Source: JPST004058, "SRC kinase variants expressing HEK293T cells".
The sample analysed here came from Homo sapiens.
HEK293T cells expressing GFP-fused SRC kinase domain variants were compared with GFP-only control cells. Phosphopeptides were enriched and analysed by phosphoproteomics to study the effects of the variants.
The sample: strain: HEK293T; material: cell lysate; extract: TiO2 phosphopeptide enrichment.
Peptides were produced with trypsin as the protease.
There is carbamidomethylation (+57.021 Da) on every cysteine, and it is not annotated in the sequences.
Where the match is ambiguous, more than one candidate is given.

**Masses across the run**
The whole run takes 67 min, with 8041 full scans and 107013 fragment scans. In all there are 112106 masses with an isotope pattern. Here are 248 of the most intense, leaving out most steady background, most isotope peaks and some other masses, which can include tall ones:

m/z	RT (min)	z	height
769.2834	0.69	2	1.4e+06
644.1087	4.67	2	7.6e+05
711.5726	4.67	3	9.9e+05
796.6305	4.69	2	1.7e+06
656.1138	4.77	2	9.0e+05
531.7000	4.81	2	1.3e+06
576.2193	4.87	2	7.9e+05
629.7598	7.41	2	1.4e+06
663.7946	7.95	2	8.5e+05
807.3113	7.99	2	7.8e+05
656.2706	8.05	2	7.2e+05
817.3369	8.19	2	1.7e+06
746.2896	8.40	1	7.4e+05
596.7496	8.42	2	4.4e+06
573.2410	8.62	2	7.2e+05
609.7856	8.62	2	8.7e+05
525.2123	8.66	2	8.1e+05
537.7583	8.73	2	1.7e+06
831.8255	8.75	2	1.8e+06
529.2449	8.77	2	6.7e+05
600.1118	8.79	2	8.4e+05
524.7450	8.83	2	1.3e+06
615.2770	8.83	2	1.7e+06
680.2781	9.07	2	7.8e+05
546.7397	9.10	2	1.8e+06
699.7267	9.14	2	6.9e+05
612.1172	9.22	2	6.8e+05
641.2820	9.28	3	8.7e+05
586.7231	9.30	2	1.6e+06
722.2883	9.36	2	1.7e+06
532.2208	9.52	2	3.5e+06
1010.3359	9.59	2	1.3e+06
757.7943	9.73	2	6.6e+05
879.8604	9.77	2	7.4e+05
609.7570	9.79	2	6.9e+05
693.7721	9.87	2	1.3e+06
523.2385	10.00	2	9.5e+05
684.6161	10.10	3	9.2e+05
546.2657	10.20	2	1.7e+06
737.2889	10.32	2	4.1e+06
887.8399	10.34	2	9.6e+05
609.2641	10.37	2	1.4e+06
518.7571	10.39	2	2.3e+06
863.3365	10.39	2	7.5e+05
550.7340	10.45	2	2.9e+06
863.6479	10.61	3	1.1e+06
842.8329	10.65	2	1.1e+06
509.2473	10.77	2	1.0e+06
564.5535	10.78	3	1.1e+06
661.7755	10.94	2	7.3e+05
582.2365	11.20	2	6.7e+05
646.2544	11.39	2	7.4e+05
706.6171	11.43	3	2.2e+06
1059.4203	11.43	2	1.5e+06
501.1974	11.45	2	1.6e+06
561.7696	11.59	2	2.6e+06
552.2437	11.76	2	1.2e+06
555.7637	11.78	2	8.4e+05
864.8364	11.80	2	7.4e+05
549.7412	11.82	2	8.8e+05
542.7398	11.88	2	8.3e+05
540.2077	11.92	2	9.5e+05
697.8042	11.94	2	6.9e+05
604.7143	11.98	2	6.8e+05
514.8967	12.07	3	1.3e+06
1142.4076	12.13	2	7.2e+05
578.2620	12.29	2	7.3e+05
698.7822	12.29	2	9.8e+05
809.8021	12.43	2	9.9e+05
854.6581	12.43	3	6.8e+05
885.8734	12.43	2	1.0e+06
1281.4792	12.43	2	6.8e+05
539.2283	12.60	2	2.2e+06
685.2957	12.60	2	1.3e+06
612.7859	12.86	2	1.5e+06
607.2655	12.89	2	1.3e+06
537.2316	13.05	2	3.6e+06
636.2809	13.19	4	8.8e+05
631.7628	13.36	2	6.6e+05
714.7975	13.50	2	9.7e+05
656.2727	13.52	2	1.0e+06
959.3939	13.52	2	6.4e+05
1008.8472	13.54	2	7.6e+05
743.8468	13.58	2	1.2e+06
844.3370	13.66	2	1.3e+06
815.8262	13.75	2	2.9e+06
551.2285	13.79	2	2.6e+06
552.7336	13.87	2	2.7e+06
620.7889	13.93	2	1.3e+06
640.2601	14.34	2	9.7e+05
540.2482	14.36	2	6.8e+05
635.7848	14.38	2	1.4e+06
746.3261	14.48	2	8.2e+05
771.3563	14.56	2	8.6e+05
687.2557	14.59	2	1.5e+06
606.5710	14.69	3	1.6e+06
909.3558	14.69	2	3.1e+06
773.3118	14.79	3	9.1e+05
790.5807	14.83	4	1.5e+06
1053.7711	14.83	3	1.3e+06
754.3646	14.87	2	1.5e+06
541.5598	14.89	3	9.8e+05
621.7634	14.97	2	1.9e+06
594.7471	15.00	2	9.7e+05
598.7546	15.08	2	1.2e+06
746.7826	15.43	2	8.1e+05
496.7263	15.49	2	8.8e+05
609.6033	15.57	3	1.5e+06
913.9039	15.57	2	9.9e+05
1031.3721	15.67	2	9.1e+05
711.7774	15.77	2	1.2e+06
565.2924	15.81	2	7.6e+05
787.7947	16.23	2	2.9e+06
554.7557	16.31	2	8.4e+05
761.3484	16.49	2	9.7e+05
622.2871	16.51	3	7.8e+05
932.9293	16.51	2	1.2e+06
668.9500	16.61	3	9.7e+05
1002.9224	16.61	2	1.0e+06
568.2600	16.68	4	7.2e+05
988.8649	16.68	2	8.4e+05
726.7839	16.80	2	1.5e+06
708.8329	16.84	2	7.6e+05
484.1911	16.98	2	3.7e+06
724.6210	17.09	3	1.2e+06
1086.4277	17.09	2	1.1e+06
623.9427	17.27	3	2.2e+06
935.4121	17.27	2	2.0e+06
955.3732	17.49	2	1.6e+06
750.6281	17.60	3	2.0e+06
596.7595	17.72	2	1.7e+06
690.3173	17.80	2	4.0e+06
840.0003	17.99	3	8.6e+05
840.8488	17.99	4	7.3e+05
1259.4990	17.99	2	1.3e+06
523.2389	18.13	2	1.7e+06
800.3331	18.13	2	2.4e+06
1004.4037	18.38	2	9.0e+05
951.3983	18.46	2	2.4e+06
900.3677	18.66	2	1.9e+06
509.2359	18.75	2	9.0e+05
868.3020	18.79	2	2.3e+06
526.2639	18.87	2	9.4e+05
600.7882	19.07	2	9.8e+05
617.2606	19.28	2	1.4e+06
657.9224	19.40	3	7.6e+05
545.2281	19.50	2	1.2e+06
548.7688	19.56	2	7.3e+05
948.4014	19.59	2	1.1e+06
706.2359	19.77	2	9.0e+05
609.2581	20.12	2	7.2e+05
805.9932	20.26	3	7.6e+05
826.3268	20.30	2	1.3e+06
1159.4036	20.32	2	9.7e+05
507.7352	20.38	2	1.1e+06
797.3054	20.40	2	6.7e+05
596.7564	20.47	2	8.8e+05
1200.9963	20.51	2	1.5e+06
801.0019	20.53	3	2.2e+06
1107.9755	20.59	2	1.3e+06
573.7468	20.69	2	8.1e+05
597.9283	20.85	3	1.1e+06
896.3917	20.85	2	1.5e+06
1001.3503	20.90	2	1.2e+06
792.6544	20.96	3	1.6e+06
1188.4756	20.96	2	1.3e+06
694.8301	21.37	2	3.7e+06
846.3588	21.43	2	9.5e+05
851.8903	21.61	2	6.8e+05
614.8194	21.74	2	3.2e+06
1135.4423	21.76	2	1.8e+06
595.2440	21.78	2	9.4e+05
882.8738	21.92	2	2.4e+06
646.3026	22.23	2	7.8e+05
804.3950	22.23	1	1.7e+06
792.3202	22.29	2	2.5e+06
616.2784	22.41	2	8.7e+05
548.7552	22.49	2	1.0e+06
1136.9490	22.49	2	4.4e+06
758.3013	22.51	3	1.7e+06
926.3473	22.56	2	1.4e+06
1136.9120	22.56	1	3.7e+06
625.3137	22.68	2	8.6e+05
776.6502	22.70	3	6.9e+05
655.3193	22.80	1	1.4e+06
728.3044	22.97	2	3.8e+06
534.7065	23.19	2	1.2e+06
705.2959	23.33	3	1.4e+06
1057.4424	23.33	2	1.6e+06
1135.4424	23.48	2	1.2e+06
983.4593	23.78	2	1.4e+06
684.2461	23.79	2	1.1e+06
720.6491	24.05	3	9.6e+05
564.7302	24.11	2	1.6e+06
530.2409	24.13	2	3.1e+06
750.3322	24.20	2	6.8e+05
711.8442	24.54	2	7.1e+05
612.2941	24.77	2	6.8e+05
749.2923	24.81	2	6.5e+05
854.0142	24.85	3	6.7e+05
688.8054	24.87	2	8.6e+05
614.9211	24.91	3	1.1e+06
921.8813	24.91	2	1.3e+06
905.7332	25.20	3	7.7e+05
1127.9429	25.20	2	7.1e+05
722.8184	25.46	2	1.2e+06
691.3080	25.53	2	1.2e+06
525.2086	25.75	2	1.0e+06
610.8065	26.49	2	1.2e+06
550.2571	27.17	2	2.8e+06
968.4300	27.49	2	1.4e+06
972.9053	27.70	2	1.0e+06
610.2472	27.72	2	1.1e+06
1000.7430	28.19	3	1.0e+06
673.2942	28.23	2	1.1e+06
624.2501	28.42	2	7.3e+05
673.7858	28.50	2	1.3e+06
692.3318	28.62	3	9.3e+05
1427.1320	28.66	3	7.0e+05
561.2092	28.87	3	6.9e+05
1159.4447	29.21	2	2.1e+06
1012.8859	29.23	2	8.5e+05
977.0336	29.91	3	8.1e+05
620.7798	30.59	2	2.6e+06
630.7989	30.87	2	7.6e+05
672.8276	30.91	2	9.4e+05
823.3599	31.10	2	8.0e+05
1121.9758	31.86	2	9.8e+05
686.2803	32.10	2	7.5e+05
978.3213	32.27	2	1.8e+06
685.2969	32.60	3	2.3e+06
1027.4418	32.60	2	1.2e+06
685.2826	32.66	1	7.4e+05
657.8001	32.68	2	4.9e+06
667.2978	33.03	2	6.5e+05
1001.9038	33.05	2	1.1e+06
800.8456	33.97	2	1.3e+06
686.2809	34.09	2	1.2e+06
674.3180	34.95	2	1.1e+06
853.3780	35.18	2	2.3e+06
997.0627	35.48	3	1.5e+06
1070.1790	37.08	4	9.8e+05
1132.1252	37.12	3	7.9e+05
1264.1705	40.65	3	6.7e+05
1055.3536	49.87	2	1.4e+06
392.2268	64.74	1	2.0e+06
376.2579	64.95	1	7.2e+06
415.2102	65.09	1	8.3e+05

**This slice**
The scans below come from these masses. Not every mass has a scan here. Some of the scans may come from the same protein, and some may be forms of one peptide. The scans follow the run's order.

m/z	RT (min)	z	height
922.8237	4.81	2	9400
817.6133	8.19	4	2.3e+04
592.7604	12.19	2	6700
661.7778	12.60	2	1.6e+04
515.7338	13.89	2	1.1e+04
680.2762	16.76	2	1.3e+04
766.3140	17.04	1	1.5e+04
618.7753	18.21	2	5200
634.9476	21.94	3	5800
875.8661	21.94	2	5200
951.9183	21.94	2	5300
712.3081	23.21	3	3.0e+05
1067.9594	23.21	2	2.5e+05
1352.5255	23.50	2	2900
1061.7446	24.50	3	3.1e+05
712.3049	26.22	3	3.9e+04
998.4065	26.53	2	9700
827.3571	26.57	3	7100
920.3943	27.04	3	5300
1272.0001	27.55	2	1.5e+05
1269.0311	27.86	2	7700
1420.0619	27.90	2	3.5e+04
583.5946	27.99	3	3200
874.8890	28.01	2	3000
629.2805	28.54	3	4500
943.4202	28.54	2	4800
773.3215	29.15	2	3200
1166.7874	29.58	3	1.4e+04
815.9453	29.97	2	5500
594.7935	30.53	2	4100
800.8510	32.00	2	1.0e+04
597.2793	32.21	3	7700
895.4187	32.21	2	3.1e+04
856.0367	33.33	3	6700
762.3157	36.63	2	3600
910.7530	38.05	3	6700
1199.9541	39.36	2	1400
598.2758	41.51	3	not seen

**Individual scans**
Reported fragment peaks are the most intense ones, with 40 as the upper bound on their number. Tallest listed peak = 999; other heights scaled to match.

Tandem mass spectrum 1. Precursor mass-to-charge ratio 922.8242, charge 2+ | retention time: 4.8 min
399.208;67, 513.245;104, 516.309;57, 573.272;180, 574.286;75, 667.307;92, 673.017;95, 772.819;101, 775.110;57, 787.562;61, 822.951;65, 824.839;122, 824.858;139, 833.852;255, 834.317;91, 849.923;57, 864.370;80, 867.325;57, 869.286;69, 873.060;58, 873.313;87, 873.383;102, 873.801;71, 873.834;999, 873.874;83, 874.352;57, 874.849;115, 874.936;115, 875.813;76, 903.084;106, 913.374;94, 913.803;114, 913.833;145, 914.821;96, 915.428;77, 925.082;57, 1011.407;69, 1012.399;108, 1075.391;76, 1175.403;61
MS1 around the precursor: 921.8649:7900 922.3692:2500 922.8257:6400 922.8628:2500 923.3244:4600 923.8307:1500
Candidate: S[+79.9663]RES[+79.9663]VDS[+79.9663]RDSSHSR (confidence 45%); alternatively other (confidence 55%)
Ions assigned:
399.208 → y3
573.272 → y5
873.834 → parent-H3PO4(2+)
913.803 → parent-H2O(2+)
1011.407 → y8

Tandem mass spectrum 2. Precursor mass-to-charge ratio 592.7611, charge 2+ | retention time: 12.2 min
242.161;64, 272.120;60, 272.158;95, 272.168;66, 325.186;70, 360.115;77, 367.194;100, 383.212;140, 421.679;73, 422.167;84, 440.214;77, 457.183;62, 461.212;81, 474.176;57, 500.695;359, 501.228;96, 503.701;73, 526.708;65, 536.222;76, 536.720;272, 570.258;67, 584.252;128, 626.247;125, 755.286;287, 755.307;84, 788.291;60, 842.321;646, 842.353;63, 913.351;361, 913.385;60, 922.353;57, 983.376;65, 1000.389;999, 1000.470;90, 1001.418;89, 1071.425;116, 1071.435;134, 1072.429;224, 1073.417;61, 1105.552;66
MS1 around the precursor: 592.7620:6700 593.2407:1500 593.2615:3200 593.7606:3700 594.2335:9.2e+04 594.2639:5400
Candidate: IASASEY[+79.9663]AHR (confidence 99%)
Ions assigned:
272.158 → b3
325.186 → b4-H2O
383.212 → y3
457.183 → y7(2+)
500.695 → y8(2+)
536.222 → y9(2+)
584.252 → parent-NH3(2+)
626.247 → y4
755.286 → y5
842.321 → y6
913.351 → y7
983.376 → y8-NH3
1000.389 → y8
1071.425 → y9

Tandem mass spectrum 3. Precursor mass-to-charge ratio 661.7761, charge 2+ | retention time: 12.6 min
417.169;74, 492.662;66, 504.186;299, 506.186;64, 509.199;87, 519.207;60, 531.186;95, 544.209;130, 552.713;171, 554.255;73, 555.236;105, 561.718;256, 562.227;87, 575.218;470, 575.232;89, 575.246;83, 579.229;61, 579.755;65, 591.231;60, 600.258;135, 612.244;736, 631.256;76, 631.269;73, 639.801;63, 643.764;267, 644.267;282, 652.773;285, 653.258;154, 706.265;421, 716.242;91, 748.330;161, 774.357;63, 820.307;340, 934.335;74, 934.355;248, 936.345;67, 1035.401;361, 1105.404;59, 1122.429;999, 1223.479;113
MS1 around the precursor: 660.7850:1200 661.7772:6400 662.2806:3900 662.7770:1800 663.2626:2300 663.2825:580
Candidate: VTSTNNMAY[+79.9663]NK (confidence 99%)
Ions assigned:
504.186 → y3
509.199 → y8-H2O(2+)
552.713 → y9-H2O(2+)
561.718 → y9(2+)
575.218 → y4
600.258 → b6-NH3
612.244 → y10(2+)
652.773 → parent-H2O(2+)
653.258 → parent-NH3(2+)
706.265 → y5
748.330 → b7
820.307 → y6
934.355 → y7
1035.401 → y8
1105.404 → y9-NH3
1122.429 → y9
1223.479 → y10

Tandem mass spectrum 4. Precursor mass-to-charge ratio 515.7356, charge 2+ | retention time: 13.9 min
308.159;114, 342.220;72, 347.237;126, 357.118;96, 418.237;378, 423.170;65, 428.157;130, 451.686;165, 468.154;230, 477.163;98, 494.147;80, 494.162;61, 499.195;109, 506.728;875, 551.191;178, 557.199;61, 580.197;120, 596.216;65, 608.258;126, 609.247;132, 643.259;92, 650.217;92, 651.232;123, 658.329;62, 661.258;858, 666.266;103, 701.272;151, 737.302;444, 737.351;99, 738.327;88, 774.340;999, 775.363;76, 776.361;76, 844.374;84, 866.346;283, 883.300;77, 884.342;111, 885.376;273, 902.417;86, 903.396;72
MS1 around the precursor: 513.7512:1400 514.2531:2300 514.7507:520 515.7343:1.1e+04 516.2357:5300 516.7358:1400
Candidate: QQIY[+79.9663]AAEK (confidence 98%)
Ions assigned:
342.220 → a3
357.118 → internal IY[+79.9663]
418.237 → y4
428.157 → internal IY[+79.9663]A
499.195 → internal IY[+79.9663]AA
506.728 → parent-H2O(2+)
596.216 → b4-NH3
643.259 → y5-H2O
661.258 → y5
666.266 → b5-H2O
737.302 → b6-H2O
774.340 → y6
866.346 → b7-H2O
884.342 → b7
885.376 → y7-NH3
902.417 → y7

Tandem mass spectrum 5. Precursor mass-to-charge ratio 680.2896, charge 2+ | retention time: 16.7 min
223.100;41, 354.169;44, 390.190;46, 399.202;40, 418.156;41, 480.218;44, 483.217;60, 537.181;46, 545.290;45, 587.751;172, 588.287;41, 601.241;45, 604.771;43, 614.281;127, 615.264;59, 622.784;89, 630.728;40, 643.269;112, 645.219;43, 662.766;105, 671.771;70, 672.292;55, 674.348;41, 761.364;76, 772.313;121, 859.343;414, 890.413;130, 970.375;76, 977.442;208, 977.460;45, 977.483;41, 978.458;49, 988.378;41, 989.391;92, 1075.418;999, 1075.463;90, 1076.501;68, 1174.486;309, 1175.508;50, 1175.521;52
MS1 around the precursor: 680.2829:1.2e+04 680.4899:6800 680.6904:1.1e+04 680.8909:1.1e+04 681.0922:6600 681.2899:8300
Candidate: GQVSESEDS[+79.9663]ITK (confidence 70%); alternatively GQVSESEDSIT[+79.9663]K (confidence 30%)
Positional isomers that this scan does not fully resolve.
Ions assigned (best match):
483.217 → b5-H2O
545.290 → y5-H3PO4
587.751 → y10(2+)
643.269 → y5
671.771 → parent-NH3(2+)
761.364 → y7-H3PO4
772.313 → y6
859.343 → y7
890.413 → y8-H3PO4
970.375 → y8-H2O
977.442 → y9-H3PO4
988.378 → y8
1075.418 → y9
1076.501 → y10-H3PO4
1174.486 → y10

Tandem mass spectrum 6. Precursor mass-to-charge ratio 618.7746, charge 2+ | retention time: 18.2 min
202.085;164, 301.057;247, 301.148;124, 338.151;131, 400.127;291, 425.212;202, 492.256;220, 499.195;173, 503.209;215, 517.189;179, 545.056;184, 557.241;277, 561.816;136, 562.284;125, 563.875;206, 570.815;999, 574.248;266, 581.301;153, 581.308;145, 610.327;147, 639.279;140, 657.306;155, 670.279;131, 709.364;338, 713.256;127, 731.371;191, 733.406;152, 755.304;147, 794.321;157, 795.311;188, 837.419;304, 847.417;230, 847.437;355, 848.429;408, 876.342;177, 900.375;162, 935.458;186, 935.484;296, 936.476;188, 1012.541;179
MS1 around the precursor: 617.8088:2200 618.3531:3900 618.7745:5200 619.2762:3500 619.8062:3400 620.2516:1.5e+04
Candidate: GY[+79.9663]VQQGVYSR (confidence 99%)
Ions assigned:
301.057 → b2
400.127 → b3
425.212 → y3
581.301 → y5
709.364 → y6
713.256 → b6
794.321 → b7-H2O
795.311 → b7-NH3
837.419 → y7
936.476 → y8

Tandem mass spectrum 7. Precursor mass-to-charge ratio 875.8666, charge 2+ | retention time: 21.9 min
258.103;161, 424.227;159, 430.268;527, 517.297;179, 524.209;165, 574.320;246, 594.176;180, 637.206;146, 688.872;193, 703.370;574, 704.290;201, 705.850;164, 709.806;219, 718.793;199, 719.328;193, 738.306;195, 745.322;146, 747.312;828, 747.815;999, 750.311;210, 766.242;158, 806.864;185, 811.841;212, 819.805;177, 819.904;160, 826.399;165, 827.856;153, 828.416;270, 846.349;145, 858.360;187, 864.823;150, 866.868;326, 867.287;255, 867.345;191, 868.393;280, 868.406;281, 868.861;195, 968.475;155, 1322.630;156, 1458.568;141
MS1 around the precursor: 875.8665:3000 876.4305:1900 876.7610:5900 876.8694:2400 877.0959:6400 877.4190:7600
Candidate: EQGPY[+79.9663]ETYEGSPVSK (confidence 90%)
Ions assigned:
258.103 → b2
430.268 → y4
517.297 → y5
574.320 → y6
637.206 → b5-H2O
703.370 → y7
709.806 → y12-H2O(2+)
718.793 → y12(2+)
738.306 → y13-H2O(2+)
747.312 → y13(2+)
747.815 → y13(2+) iso1
766.242 → b6-H2O
866.868 → parent-H2O(2+)
867.287 → b7-H2O
867.345 → parent-NH3(2+)

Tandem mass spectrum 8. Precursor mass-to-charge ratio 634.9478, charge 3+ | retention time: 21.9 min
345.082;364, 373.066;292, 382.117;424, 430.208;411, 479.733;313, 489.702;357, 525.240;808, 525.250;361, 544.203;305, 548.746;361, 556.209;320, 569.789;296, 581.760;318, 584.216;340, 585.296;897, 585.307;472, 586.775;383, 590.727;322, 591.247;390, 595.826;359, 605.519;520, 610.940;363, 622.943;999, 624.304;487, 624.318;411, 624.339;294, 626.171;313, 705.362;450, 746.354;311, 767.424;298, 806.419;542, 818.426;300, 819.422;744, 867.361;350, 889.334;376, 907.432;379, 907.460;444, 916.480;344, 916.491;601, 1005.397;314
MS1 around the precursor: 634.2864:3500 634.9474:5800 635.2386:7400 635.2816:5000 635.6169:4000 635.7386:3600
Candidate: HATNTVY[+79.9663]ETTCTPISK (confidence 90%)
Ions assigned:
525.240 → b5
590.727 → b10-H2O(2+)
624.304 → b6
705.362 → y6
806.419 → y7
907.460 → y8

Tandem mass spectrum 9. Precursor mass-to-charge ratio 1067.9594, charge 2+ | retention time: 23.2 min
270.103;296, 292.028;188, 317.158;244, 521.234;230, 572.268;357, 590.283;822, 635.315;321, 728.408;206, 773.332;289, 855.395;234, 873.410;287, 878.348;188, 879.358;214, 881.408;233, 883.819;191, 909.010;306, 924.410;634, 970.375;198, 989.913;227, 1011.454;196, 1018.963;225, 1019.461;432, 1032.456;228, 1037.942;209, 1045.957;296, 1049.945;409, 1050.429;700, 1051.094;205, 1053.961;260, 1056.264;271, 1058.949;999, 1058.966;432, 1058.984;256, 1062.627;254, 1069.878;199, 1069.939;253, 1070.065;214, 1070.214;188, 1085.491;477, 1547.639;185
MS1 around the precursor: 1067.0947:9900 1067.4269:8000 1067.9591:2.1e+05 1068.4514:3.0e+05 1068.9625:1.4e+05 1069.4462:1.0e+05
Candidate: ASESSKPWPDATY[+79.9663]GTGSASR (confidence 90%)
Ions assigned:
572.268 → b6-H2O
590.283 → b6
635.315 → y7
773.332 → y14(2+)
855.395 → b8-H2O
873.410 → b8
878.348 → y8
924.410 → y17(2+)
1018.963 → parent-H3PO4(2+)
1019.461 → parent-H3PO4(2+) iso1
1032.456 → y19(2+)
1050.429 → y10
1058.949 → parent-H2O(2+)
1085.491 → b10

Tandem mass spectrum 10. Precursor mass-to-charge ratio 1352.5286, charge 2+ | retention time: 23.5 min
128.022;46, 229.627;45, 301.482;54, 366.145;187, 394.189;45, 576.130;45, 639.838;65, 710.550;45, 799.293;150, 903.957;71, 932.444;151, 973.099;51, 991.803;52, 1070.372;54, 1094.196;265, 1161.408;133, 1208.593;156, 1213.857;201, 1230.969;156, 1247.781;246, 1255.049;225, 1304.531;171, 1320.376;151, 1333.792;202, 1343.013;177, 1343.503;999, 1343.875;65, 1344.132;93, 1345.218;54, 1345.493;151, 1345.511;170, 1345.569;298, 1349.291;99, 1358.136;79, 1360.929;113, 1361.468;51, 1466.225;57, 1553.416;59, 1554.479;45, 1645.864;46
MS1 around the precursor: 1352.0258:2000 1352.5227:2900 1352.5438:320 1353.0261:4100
Candidate: no confident match

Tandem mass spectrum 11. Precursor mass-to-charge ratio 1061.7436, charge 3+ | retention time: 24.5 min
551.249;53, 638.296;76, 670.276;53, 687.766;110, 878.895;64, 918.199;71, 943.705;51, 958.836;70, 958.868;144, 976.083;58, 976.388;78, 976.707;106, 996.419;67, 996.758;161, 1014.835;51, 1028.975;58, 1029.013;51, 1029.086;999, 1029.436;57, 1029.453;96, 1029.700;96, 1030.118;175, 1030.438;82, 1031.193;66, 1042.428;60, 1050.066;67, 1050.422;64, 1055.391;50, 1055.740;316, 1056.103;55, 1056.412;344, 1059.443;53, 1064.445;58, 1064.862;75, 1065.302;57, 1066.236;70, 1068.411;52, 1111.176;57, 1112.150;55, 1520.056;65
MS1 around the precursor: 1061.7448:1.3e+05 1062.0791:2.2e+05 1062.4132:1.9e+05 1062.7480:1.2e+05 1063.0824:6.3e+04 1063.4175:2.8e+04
Candidate: WAHDKFS[+79.9663]GEEGEIEDDESGT[+79.9663]ENREEK (confidence 25%); alternatively WAHDKFS[+79.9663]GEEGEIEDDES[+79.9663]GTENREEK (confidence 25%); alternatively WAHDKFSGEEGEIEDDES[+79.9663]GT[+79.9663]ENREEK (confidence 5%); alternatively other (confidence 45%)
Positional isomers that this scan does not fully resolve.
Ions assigned (best match):
638.296 → b5
958.868 → y16(2+)
1029.086 → parent-H3PO4(3+)
1042.428 → y8
1055.740 → parent-H2O(3+)

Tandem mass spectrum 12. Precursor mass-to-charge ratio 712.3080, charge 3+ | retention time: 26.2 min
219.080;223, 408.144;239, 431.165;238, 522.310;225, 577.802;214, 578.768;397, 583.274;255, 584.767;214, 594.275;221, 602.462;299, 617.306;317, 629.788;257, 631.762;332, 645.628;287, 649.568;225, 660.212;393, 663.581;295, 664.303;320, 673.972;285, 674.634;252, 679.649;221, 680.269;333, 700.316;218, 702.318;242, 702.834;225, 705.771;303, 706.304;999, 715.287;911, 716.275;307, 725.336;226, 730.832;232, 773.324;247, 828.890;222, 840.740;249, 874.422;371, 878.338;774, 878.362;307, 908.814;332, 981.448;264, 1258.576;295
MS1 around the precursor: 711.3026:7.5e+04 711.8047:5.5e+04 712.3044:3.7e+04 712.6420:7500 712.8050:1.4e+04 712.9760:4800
Candidate: ASESSKPWPDATYGTGS[+79.9663]ASR (confidence 40%); alternatively ASESSKPWPDATYGTGSAS[+79.9663]R (confidence 25%); alternatively ASESSKPWPDATYGT[+79.9663]GSASR (confidence 15%); alternatively other (confidence 20%)
Positional isomers that this scan does not fully resolve.
Ions assigned (best match):
431.165 → y8-NH3(2+)
578.768 → b11(2+)
617.306 → y7-H3PO4
631.762 → y12(2+)
679.649 → parent-H3PO4(3+)
702.318 → b13-NH3(2+)
706.304 → parent-H2O(3+)
715.287 → y7
716.275 → y13-NH3(2+)
730.832 → b14-NH3(2+)
773.324 → y14(2+)
878.338 → y8

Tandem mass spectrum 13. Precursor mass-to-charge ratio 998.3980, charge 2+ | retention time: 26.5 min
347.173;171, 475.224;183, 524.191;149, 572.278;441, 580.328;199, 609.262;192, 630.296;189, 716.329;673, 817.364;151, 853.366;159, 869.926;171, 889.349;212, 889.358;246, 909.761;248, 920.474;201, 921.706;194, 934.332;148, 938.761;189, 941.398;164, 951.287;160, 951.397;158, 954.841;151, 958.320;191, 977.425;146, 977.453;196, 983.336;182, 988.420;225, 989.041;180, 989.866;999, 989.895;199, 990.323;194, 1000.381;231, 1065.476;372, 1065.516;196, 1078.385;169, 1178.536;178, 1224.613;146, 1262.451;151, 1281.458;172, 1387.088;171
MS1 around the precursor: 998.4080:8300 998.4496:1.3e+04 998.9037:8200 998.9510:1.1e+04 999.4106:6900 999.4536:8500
Candidate: SMGVYGQES[+79.9663]GGFSGPGENR (confidence 60%); alternatively other (confidence 40%)
Ions assigned:
475.224 → y4
572.278 → y5
716.329 → y7
889.358 → y17(2+)
1262.451 → b12-H2O

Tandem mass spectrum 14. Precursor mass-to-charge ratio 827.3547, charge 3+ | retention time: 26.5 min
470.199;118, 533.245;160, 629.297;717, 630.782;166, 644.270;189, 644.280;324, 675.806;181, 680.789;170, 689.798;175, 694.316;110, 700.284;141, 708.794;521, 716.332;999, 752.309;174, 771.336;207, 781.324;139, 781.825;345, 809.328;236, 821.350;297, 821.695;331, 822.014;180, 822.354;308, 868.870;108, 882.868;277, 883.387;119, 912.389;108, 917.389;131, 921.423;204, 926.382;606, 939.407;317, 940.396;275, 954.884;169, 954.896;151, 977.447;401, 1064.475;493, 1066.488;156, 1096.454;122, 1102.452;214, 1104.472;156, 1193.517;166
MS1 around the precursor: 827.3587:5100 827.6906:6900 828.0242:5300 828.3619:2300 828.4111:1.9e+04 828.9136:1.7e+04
Candidate: QDHPSSMGVYGQESGGFSGPGENR (confidence 90%)
Ions assigned:
470.199 → b9(2+)
629.297 → y6
644.270 → b12(2+)
680.789 → y14-H2O(2+)
689.798 → y14(2+)
700.284 → b13-NH3(2+)
708.794 → b13(2+)
716.332 → y7
752.309 → b14(2+)
771.336 → y15(2+)
809.328 → b16(2+)
821.350 → parent-H2O(3+)
821.695 → parent-NH3(3+)
882.868 → b17(2+)
917.389 → b18-H2O(2+)
926.382 → b18(2+)
939.407 → b9
954.896 → b19(2+)
977.447 → y10
1064.475 → y11
1096.454 → b22(2+)
1102.452 → b10
1193.517 → y12

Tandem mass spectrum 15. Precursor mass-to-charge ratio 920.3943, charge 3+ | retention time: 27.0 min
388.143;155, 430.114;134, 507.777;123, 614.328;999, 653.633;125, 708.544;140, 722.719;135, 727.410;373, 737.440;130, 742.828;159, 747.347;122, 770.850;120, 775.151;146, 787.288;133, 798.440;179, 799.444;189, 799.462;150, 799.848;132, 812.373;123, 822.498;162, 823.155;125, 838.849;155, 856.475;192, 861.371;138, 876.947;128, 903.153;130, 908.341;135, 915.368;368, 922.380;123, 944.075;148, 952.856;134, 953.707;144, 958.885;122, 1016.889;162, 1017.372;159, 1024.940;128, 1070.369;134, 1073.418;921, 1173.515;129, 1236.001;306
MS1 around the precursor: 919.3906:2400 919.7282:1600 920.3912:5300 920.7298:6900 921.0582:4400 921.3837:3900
Candidate: S[+79.9663]QTTTERDSDTDVEEEELPVENR (confidence 40%); alternatively other (confidence 60%)
Ions assigned:
614.328 → y5
727.410 → y6
770.850 → y13-H2O(2+)
838.849 → b15-H3PO4(2+)
1016.889 → b17(2+)
1073.418 → b18(2+)
1173.515 → y20-NH3(2+)
1236.001 → b21(2+)

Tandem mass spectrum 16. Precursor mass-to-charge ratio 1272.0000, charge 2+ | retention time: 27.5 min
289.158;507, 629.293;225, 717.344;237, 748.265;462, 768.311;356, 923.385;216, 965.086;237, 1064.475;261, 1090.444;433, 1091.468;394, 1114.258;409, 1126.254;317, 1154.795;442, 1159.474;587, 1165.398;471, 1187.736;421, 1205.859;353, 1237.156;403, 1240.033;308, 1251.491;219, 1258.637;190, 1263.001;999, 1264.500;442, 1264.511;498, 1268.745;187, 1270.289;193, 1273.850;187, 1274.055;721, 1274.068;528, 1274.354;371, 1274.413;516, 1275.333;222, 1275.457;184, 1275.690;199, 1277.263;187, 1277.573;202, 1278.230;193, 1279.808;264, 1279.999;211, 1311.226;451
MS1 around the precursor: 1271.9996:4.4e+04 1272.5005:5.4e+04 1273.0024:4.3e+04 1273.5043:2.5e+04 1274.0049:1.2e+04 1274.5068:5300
Compared with scan 14, the neutral mass is about 62.94 Da heavier. The peaks in common include scan 14's y6 and y11. Shifted by that mass: scan 14's b10 to 1165.398.
Candidate: [-17.0265]-QDHPSSMGVY[+79.9663]GQESGGFSGPGENR (confidence 55%); alternatively other (confidence 45%)
Ions assigned:
289.158 → y2
629.293 → y6
748.265 → b7-H2O
1064.475 → y11
1090.444 → y21(2+)
1165.398 → b10
1263.001 → parent-H2O(2+)

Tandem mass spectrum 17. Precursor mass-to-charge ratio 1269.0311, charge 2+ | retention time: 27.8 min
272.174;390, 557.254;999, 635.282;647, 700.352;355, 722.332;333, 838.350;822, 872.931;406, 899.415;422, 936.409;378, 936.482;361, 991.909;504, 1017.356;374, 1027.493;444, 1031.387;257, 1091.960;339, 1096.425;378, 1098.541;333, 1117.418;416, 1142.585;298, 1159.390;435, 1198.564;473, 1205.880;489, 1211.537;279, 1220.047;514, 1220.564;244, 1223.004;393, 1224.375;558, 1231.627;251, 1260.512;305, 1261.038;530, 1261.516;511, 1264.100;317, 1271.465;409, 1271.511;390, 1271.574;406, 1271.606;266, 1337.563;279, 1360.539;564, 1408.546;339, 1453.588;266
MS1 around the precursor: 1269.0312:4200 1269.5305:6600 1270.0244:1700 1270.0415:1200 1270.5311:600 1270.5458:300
Candidate: NLEEAAAAEQGGGCDQVDSS[+79.9663]PVPR (confidence 55%); alternatively NLEEAAAAEQGGGCDQVDS[+79.9663]SPVPR (confidence 30%)
Positional isomers that this scan does not fully resolve.
Ions assigned (best match):
272.174 → y2
557.254 → b5
635.282 → y5
722.332 → y6
899.415 → b9
936.409 → y8
1220.047 → parent-H3PO4(2+)
1260.512 → parent-NH3(2+)
1453.588 → y13

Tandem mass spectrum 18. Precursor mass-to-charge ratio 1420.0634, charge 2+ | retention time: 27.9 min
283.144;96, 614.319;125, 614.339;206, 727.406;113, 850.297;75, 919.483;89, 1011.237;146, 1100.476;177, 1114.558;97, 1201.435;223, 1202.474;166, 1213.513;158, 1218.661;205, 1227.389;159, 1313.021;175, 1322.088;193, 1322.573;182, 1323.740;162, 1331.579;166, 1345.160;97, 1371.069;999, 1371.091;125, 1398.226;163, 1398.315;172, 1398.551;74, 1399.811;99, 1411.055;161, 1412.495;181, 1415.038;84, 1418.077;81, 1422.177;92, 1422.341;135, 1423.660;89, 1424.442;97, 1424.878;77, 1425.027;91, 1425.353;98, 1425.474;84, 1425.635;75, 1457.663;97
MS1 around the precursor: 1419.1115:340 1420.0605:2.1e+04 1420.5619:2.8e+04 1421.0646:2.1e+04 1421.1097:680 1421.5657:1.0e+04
Candidate: S[+79.9663]QTTTERDSDT[+79.9663]DVEEEELPVENR (confidence 30%); alternatively S[+79.9663]QTTTERDS[+79.9663]DTDVEEEELPVENR (confidence 5%); alternatively other (confidence 65%)
Positional isomers that this scan does not fully resolve.
Ions assigned (best match):
614.319 → y5
727.406 → y6
1201.435 → b10
1202.474 → b20-H2O(2+)
1213.513 → y20-NH3(2+)
1371.069 → parent-H3PO4(2+)
1411.055 → parent-H2O(2+)
1457.663 → y12

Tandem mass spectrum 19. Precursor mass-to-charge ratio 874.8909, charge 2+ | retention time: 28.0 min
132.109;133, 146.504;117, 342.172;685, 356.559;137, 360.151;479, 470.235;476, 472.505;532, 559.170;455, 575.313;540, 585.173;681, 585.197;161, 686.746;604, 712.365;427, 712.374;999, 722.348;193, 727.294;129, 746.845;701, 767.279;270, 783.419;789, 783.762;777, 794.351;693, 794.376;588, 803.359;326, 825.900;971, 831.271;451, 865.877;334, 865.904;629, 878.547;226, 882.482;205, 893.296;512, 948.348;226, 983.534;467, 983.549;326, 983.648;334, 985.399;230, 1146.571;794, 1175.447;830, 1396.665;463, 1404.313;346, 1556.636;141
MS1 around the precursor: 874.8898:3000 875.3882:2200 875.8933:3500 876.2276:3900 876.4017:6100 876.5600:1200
Candidate: GSQSY[+79.9663]YTVAHAISER (confidence 85%); alternatively GSQSYY[+79.9663]TVAHAISER (confidence 5%)
Positional isomers that this scan does not fully resolve.
Ions assigned (best match):
360.151 → b4
575.313 → y5
585.173 → b5-H2O
712.374 → y6
783.419 → y7
794.351 → y13-NH3(2+)
825.900 → parent-H3PO4(2+)
865.877 → parent-H2O(2+)
882.482 → y8
948.348 → b8-H2O
983.534 → y9
1146.571 → y10
1556.636 → b14-H2O

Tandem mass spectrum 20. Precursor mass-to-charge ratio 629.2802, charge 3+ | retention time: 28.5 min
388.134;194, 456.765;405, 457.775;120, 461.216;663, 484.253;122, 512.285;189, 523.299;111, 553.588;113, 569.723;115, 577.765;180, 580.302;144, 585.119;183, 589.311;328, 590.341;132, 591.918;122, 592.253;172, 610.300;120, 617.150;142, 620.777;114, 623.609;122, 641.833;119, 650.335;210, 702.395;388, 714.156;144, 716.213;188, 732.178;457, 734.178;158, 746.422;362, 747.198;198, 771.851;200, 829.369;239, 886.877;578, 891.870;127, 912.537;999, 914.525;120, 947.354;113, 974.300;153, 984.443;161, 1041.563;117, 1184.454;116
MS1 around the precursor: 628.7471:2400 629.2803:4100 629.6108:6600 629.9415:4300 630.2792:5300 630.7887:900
Candidate: IDDY[+79.9663]EEEPILKPGCK (confidence 99%)
Ions assigned:
388.134 → internal EEE
456.765 → y8(2+)
461.216 → y4
512.285 → y9-H2O(2+)
589.311 → y5
617.150 → internal DY[+79.9663]EE
623.609 → parent-NH3(3+)
641.833 → y11-NH3(2+)
650.335 → y11(2+)
702.395 → y6
716.213 → b5
771.851 → y12(2+)
829.369 → y13(2+)
886.877 → y14(2+)
912.537 → y8
974.300 → b7
1041.563 → y9
1184.454 → b9

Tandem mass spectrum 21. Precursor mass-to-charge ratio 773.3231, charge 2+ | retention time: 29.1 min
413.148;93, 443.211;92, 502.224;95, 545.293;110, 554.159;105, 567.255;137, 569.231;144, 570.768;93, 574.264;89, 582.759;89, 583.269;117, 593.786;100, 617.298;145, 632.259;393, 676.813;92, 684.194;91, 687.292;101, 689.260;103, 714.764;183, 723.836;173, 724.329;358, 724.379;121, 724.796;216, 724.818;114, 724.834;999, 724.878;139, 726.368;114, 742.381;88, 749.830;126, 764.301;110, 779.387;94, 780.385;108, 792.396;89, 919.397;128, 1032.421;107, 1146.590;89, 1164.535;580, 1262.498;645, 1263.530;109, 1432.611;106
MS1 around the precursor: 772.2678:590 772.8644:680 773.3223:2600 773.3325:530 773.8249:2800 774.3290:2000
Candidate: PWPDATYGTGS[+79.9663]ASR (confidence 30%); alternatively PWPDATYGTGSAS[+79.9663]R (confidence 30%); alternatively PWPDATYGT[+79.9663]GSASR (confidence 15%); alternatively PWPDAT[+79.9663]YGTGSASR (confidence 5%); alternatively other (confidence 20%)
Positional isomers that this scan does not fully resolve.
Ions assigned (best match):
567.255 → b5
582.759 → y12-H3PO4(2+)
617.298 → y7-H3PO4
724.329 → parent-H3PO4(2+)
724.796 → y13(2+)
1032.421 → y10-H2O
1164.535 → y12-H3PO4
1262.498 → y12

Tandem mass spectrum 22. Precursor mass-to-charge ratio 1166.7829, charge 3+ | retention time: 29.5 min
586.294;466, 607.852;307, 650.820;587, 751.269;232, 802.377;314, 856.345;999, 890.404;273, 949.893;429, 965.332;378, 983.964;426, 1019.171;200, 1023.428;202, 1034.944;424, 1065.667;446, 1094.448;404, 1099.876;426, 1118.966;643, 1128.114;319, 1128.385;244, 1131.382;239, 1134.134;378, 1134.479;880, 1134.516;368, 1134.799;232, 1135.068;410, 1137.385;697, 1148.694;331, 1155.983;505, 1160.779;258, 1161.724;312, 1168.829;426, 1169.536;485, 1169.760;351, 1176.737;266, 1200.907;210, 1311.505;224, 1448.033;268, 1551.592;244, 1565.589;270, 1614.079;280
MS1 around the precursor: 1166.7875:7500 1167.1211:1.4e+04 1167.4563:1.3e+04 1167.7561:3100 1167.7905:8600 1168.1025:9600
Candidate: unknown

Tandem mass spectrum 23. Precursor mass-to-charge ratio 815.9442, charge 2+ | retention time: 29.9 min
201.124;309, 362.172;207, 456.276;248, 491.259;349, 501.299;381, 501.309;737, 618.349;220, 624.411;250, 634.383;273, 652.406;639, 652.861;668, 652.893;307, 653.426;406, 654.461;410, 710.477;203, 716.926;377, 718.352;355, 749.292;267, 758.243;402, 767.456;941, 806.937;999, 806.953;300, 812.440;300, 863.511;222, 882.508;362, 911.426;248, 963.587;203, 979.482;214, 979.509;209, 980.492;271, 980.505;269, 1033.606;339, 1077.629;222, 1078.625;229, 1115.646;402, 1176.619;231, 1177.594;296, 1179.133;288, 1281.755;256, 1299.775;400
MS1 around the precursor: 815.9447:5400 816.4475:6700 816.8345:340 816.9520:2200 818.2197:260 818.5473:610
Candidate: EVVKPVPITS[+79.9663]PAVSK (confidence 85%); alternatively other (confidence 15%)
Ions assigned:
201.124 → a2
456.276 → b4
501.299 → y5
634.383 → b6-H2O
652.406 → b6
652.893 → y13-H3PO4(2+)
806.937 → parent-H2O(2+)
963.587 → b9
979.482 → y9
1077.629 → y11-H3PO4
1078.625 → y11-H3PO4 iso1
1299.775 → b13-H3PO4

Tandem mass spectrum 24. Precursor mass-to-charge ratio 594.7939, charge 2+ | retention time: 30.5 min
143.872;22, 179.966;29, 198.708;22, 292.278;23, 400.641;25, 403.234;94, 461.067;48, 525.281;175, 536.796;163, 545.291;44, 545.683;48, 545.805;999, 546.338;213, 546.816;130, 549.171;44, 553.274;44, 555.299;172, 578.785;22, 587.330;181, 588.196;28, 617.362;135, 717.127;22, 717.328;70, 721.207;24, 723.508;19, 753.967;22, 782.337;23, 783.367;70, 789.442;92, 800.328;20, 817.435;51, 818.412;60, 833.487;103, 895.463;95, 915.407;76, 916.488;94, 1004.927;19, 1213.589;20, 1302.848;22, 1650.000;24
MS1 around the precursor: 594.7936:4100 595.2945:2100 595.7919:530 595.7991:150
Candidate: RTFS[+79.9663]LTEVR (confidence 80%); alternatively RT[+79.9663]FSLTEVR (confidence 15%)
Positional isomers that this scan does not fully resolve.
Ions assigned (best match):
403.234 → y3
545.805 → parent-H3PO4(2+)
587.330 → b5-H3PO4
617.362 → y5
817.435 → b7-H3PO4
915.407 → b7
916.488 → b8-H3PO4

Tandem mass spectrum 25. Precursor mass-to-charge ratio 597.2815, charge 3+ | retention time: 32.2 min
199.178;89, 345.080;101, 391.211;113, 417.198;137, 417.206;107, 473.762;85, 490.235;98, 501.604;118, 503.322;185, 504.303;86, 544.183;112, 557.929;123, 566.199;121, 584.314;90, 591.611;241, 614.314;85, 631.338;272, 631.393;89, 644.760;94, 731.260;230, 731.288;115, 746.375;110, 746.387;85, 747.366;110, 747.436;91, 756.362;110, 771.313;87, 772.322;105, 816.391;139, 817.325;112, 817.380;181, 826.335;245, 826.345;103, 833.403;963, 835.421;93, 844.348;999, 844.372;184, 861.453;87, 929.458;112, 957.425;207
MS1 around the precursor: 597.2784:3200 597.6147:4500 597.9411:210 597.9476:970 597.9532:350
Candidate: TKEY[+79.9663]ELLSDELNQK (confidence 90%)
Ions assigned:
417.206 → y7(2+)
591.611 → parent-NH3(3+)
614.314 → y5-NH3
631.338 → y5
644.760 → b10(2+)
731.260 → b5
746.375 → y6
772.322 → y12-NH3(2+)
826.335 → b6-H2O
833.403 → y7
844.348 → b6
929.458 → y8-NH3
957.425 → b7

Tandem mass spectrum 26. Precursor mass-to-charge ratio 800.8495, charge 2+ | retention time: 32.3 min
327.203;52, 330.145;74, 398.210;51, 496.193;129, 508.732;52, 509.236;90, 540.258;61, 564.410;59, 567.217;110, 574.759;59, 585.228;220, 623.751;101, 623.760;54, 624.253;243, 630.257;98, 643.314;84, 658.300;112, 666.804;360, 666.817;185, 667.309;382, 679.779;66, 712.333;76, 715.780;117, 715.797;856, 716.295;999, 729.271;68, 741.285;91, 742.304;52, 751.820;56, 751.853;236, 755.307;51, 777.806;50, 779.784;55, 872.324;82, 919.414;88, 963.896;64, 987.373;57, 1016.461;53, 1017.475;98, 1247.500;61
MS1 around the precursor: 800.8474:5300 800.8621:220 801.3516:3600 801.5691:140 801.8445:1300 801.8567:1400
Candidate: GLPSPYNMSSAPGS[+79.9663]R (confidence 90%)
Ions assigned:
398.210 → y4-H3PO4
496.193 → y4
574.759 → y11-H3PO4(2+)
623.751 → y11(2+)
643.314 → y7-H3PO4
666.804 → y13-H3PO4(2+)
667.309 → y13-H3PO4(2+) iso1
712.333 → b7-NH3
715.797 → y13(2+)
716.295 → y13(2+) iso1
741.285 → y7
751.853 → parent-H3PO4(2+)
872.324 → y8
1016.461 → b10-H2O

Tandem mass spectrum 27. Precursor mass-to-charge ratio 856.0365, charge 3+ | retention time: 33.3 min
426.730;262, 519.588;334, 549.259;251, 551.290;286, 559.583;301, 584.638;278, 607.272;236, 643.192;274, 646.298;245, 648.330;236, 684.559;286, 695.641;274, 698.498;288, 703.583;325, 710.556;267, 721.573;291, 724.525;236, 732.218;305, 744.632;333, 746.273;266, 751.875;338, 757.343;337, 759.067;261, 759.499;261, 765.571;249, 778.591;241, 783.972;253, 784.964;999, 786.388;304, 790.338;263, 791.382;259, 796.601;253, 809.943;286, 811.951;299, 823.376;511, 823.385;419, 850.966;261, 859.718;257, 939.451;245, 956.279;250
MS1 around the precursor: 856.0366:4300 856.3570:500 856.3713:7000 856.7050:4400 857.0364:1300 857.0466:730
Candidate: T[+79.9663]PQPCSRPAS[+79.9663]PEPELLPEADSK (confidence 40%); alternatively TPQPCS[+79.9663]RPAS[+79.9663]PEPELLPEADSK (confidence 15%); alternatively other (confidence 45%)
Positional isomers that this scan does not fully resolve.
Ions assigned (best match):
549.259 → y5
646.298 → y6
823.376 → parent-H3PO4(3+)

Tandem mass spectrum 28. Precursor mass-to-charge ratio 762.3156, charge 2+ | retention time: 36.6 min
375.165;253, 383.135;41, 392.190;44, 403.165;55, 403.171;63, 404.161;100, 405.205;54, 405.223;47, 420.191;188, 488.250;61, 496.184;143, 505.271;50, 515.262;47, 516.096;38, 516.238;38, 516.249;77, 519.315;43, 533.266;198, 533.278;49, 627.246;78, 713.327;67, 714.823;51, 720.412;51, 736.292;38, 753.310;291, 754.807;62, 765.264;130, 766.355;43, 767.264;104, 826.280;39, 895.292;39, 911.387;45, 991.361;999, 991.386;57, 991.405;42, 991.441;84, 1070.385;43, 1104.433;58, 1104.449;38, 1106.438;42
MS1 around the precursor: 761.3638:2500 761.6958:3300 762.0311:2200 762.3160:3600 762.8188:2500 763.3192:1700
Candidate: QSGFLPESMY[+79.9663]ER (confidence 90%)
Ions assigned:
403.165 → b4-NH3
420.191 → b4
496.184 → y7(2+)
515.262 → b5-H2O
516.249 → b5-NH3
533.266 → b5
713.327 → parent-H3PO4(2+)
753.310 → parent-H2O(2+)
765.264 → y5
991.361 → y7
1104.449 → y8

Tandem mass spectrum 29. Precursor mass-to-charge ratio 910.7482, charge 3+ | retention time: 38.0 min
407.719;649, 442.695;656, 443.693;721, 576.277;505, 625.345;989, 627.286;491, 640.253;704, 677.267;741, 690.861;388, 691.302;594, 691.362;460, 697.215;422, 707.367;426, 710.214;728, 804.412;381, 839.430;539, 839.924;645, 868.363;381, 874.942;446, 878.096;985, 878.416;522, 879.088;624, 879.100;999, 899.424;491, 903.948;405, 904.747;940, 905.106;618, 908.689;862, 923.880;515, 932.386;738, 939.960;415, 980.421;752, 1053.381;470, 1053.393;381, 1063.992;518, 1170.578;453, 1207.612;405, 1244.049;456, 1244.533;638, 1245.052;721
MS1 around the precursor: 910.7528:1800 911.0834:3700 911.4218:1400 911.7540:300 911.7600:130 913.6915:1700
Candidate: T[+79.9663]RQDGSQEAPEAPLSSELEPFHPK (confidence 50%); alternatively TRQDGS[+79.9663]QEAPEAPLSSELEPFHPK (confidence 40%)
Positional isomers that this scan does not fully resolve.
Ions assigned (best match):
442.695 → b8-H3PO4(2+)
625.345 → y5
627.286 → b6-H3PO4
640.253 → b11(2+)
690.861 → y12(2+)
691.362 → y12(2+) iso1
839.430 → y15(2+)
839.924 → y15(2+) iso1
874.942 → y16(2+)
878.096 → parent-H3PO4(3+)
904.747 → parent-H2O(3+)
923.880 → b17-NH3(2+)
932.386 → b17(2+)
939.960 → b18-H3PO4(2+)
980.421 → b18-NH3(2+)
1053.393 → b9
1170.578 → y10
1244.049 → b22(2+)

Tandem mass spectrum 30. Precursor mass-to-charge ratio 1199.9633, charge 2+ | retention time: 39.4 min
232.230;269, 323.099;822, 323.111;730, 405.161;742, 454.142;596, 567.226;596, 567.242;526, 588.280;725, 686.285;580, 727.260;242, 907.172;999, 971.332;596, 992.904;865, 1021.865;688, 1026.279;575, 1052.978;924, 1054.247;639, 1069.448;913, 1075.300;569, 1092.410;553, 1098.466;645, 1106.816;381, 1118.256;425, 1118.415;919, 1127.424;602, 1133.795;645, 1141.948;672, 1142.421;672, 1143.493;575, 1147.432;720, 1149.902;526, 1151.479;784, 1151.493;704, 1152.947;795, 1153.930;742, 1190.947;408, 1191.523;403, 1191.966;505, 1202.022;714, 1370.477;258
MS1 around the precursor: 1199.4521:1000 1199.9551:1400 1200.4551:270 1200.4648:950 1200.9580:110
Candidate: NTAAMVCS[+79.9663]LENRDECLMCGS as its M+1 isotope (confidence 55%); alternatively NTAAMVCS[+79.9663]LEN[+0.9840]RDECLMCGS (confidence 10%); alternatively other (confidence 35%)
Deamidation and a 13C precursor both add about 1 Da.
Ions assigned (best match):
323.099 → y3
405.161 → internal CLM
454.142 → y4
567.226 → y5
588.280 → b6
727.260 → y6
971.332 → y8
1069.448 → b18-H3PO4(2+)
1118.415 → b18(2+)
1127.424 → y9
1142.421 → y19(2+)
1190.947 → parent-NH3(2+)

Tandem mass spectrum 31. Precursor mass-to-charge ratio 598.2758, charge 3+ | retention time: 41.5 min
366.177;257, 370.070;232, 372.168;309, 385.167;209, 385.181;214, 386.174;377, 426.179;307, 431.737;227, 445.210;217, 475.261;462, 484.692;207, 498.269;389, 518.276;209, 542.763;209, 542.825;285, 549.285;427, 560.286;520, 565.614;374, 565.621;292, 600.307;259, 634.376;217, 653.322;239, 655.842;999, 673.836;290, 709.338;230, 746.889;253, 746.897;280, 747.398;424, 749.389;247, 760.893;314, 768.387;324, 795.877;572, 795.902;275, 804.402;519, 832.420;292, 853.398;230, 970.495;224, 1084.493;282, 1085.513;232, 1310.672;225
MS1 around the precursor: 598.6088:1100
Candidate: SDS[+79.9663]LILDHQWELEK (confidence 98%)
Ions assigned:
366.177 → internal LDH
370.070 → b3
385.167 → b4-H3PO4
475.261 → y11(3+)
518.276 → y4
542.763 → y8(2+)
565.621 → parent-H3PO4(3+)
655.842 → y10(2+)
746.897 → y12-H3PO4(2+)
747.398 → y12-H3PO4(2+) iso1
795.877 → y12(2+)
804.402 → y13-H3PO4(2+)
832.420 → y6
853.398 → y13(2+)
1084.493 → y8
1310.672 → y10

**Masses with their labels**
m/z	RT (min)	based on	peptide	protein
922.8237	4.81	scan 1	S[+79.9663]RES[+79.9663]VDS[+79.9663]RDSSHSR (only a guess)	THRAP3, if the peptide is right
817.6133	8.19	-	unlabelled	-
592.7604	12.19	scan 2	IASASEY[+79.9663]AHR	PLIN3
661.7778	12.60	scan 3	VTSTNNMAY[+79.9663]NK	PDLIM5
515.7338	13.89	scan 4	QQIY[+79.9663]AAEK	DSP
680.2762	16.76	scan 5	GQVSESEDS[+79.9663]ITK (site uncertain)	KIF4A
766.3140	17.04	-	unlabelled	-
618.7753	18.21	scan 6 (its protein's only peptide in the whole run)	GY[+79.9663]VQQGVYSR	ZMIZ2 (rests on one peptide)
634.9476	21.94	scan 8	HATNTVY[+79.9663]ETTCTPISK	PLCH1
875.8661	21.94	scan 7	EQGPY[+79.9663]ETYEGSPVSK	RRM1
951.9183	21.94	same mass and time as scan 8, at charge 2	HATNTVY[+79.9663]ETTCTPISK	PLCH1
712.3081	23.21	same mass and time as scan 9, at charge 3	ASESSKPWPDATY[+79.9663]GTGSASR	THRAP3
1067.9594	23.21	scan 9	ASESSKPWPDATY[+79.9663]GTGSASR	THRAP3
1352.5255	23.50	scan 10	unlabelled	-
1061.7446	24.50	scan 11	WAHDKFS[+79.9663]GEEGEIEDDESGT[+79.9663]ENREEK (only a guess)	THRAP3, if the peptide is right
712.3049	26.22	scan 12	ASESSKPWPDATYGTGS[+79.9663]ASR (site uncertain)	THRAP3
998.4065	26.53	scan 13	SMGVYGQES[+79.9663]GGFSGPGENR (uncertain)	EWSR1, if the peptide is right
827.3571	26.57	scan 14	QDHPSSMGVYGQESGGFSGPGENR	EWSR1
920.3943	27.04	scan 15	S[+79.9663]QTTTERDSDTDVEEEELPVENR (only a guess)	MDC1, if the peptide is right
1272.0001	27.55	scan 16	[-17.0265]-QDHPSSMGVY[+79.9663]GQESGGFSGPGENR (uncertain)	EWSR1, if the peptide is right
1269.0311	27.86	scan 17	NLEEAAAAEQGGGCDQVDSS[+79.9663]PVPR (site uncertain)	LEMD3
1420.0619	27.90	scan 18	S[+79.9663]QTTTERDSDT[+79.9663]DVEEEELPVENR (only a guess)	MDC1, if the peptide is right
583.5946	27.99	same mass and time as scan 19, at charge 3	GSQSY[+79.9663]YTVAHAISER (site uncertain)	SMARCA2
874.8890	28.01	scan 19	GSQSY[+79.9663]YTVAHAISER (site uncertain)	SMARCA2
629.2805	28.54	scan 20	IDDY[+79.9663]EEEPILKPGCK	USP34
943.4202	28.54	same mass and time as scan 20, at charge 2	IDDY[+79.9663]EEEPILKPGCK	USP34
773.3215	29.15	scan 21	PWPDATYGTGS[+79.9663]ASR (site uncertain)	THRAP3
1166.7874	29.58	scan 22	unlabelled	-
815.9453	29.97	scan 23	EVVKPVPITS[+79.9663]PAVSK	PDLIM5
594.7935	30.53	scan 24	RTFS[+79.9663]LTEVR (site uncertain)	KIF4A
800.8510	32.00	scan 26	GLPSPYNMSSAPGS[+79.9663]R	DSP
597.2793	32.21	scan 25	TKEY[+79.9663]ELLSDELNQK	KIF5B
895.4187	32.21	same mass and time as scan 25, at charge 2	TKEY[+79.9663]ELLSDELNQK	KIF5B
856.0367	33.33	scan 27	T[+79.9663]PQPCSRPAS[+79.9663]PEPELLPEADSK (only a guess)	KIF1A, if the peptide is right
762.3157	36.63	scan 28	QSGFLPESMY[+79.9663]ER	CHD9
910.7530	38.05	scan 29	T[+79.9663]RQDGSQEAPEAPLSSELEPFHPK (site uncertain)	MDC1
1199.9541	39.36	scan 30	NTAAMVCS[+79.9663]LENRDECLMCGS as its M+1 isotope (uncertain)	RRM1, if the peptide is right
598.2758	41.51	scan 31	SDS[+79.9663]LILDHQWELEK	KIF1A

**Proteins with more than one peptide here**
- Scans 3 and 23: 2 peptides of PDZ and LIM domain protein 5 (PDLIM5, Q96HC4). These scans cover residues 102-127 of its 596 residues.
- Scans 4 and 26: 2 peptides of Desmoplakin (DSP, P15924). These scans cover residues 2084-2091 and 2812-2826 of its 2871 residues.
- Scans 5 and 24: 2 peptides of Chromosome-associated kinesin KIF4A (KIF4A, O95239). These scans cover residues 798-818 of its 1232 residues.
- Scans 9, 12 and 21: 2 peptides of Thyroid hormone receptor-associated protein 3 (THRAP3, Q9Y2W1). These scans cover residues 216-235 of its 955 residues. Scans 1 and 11 may belong here too.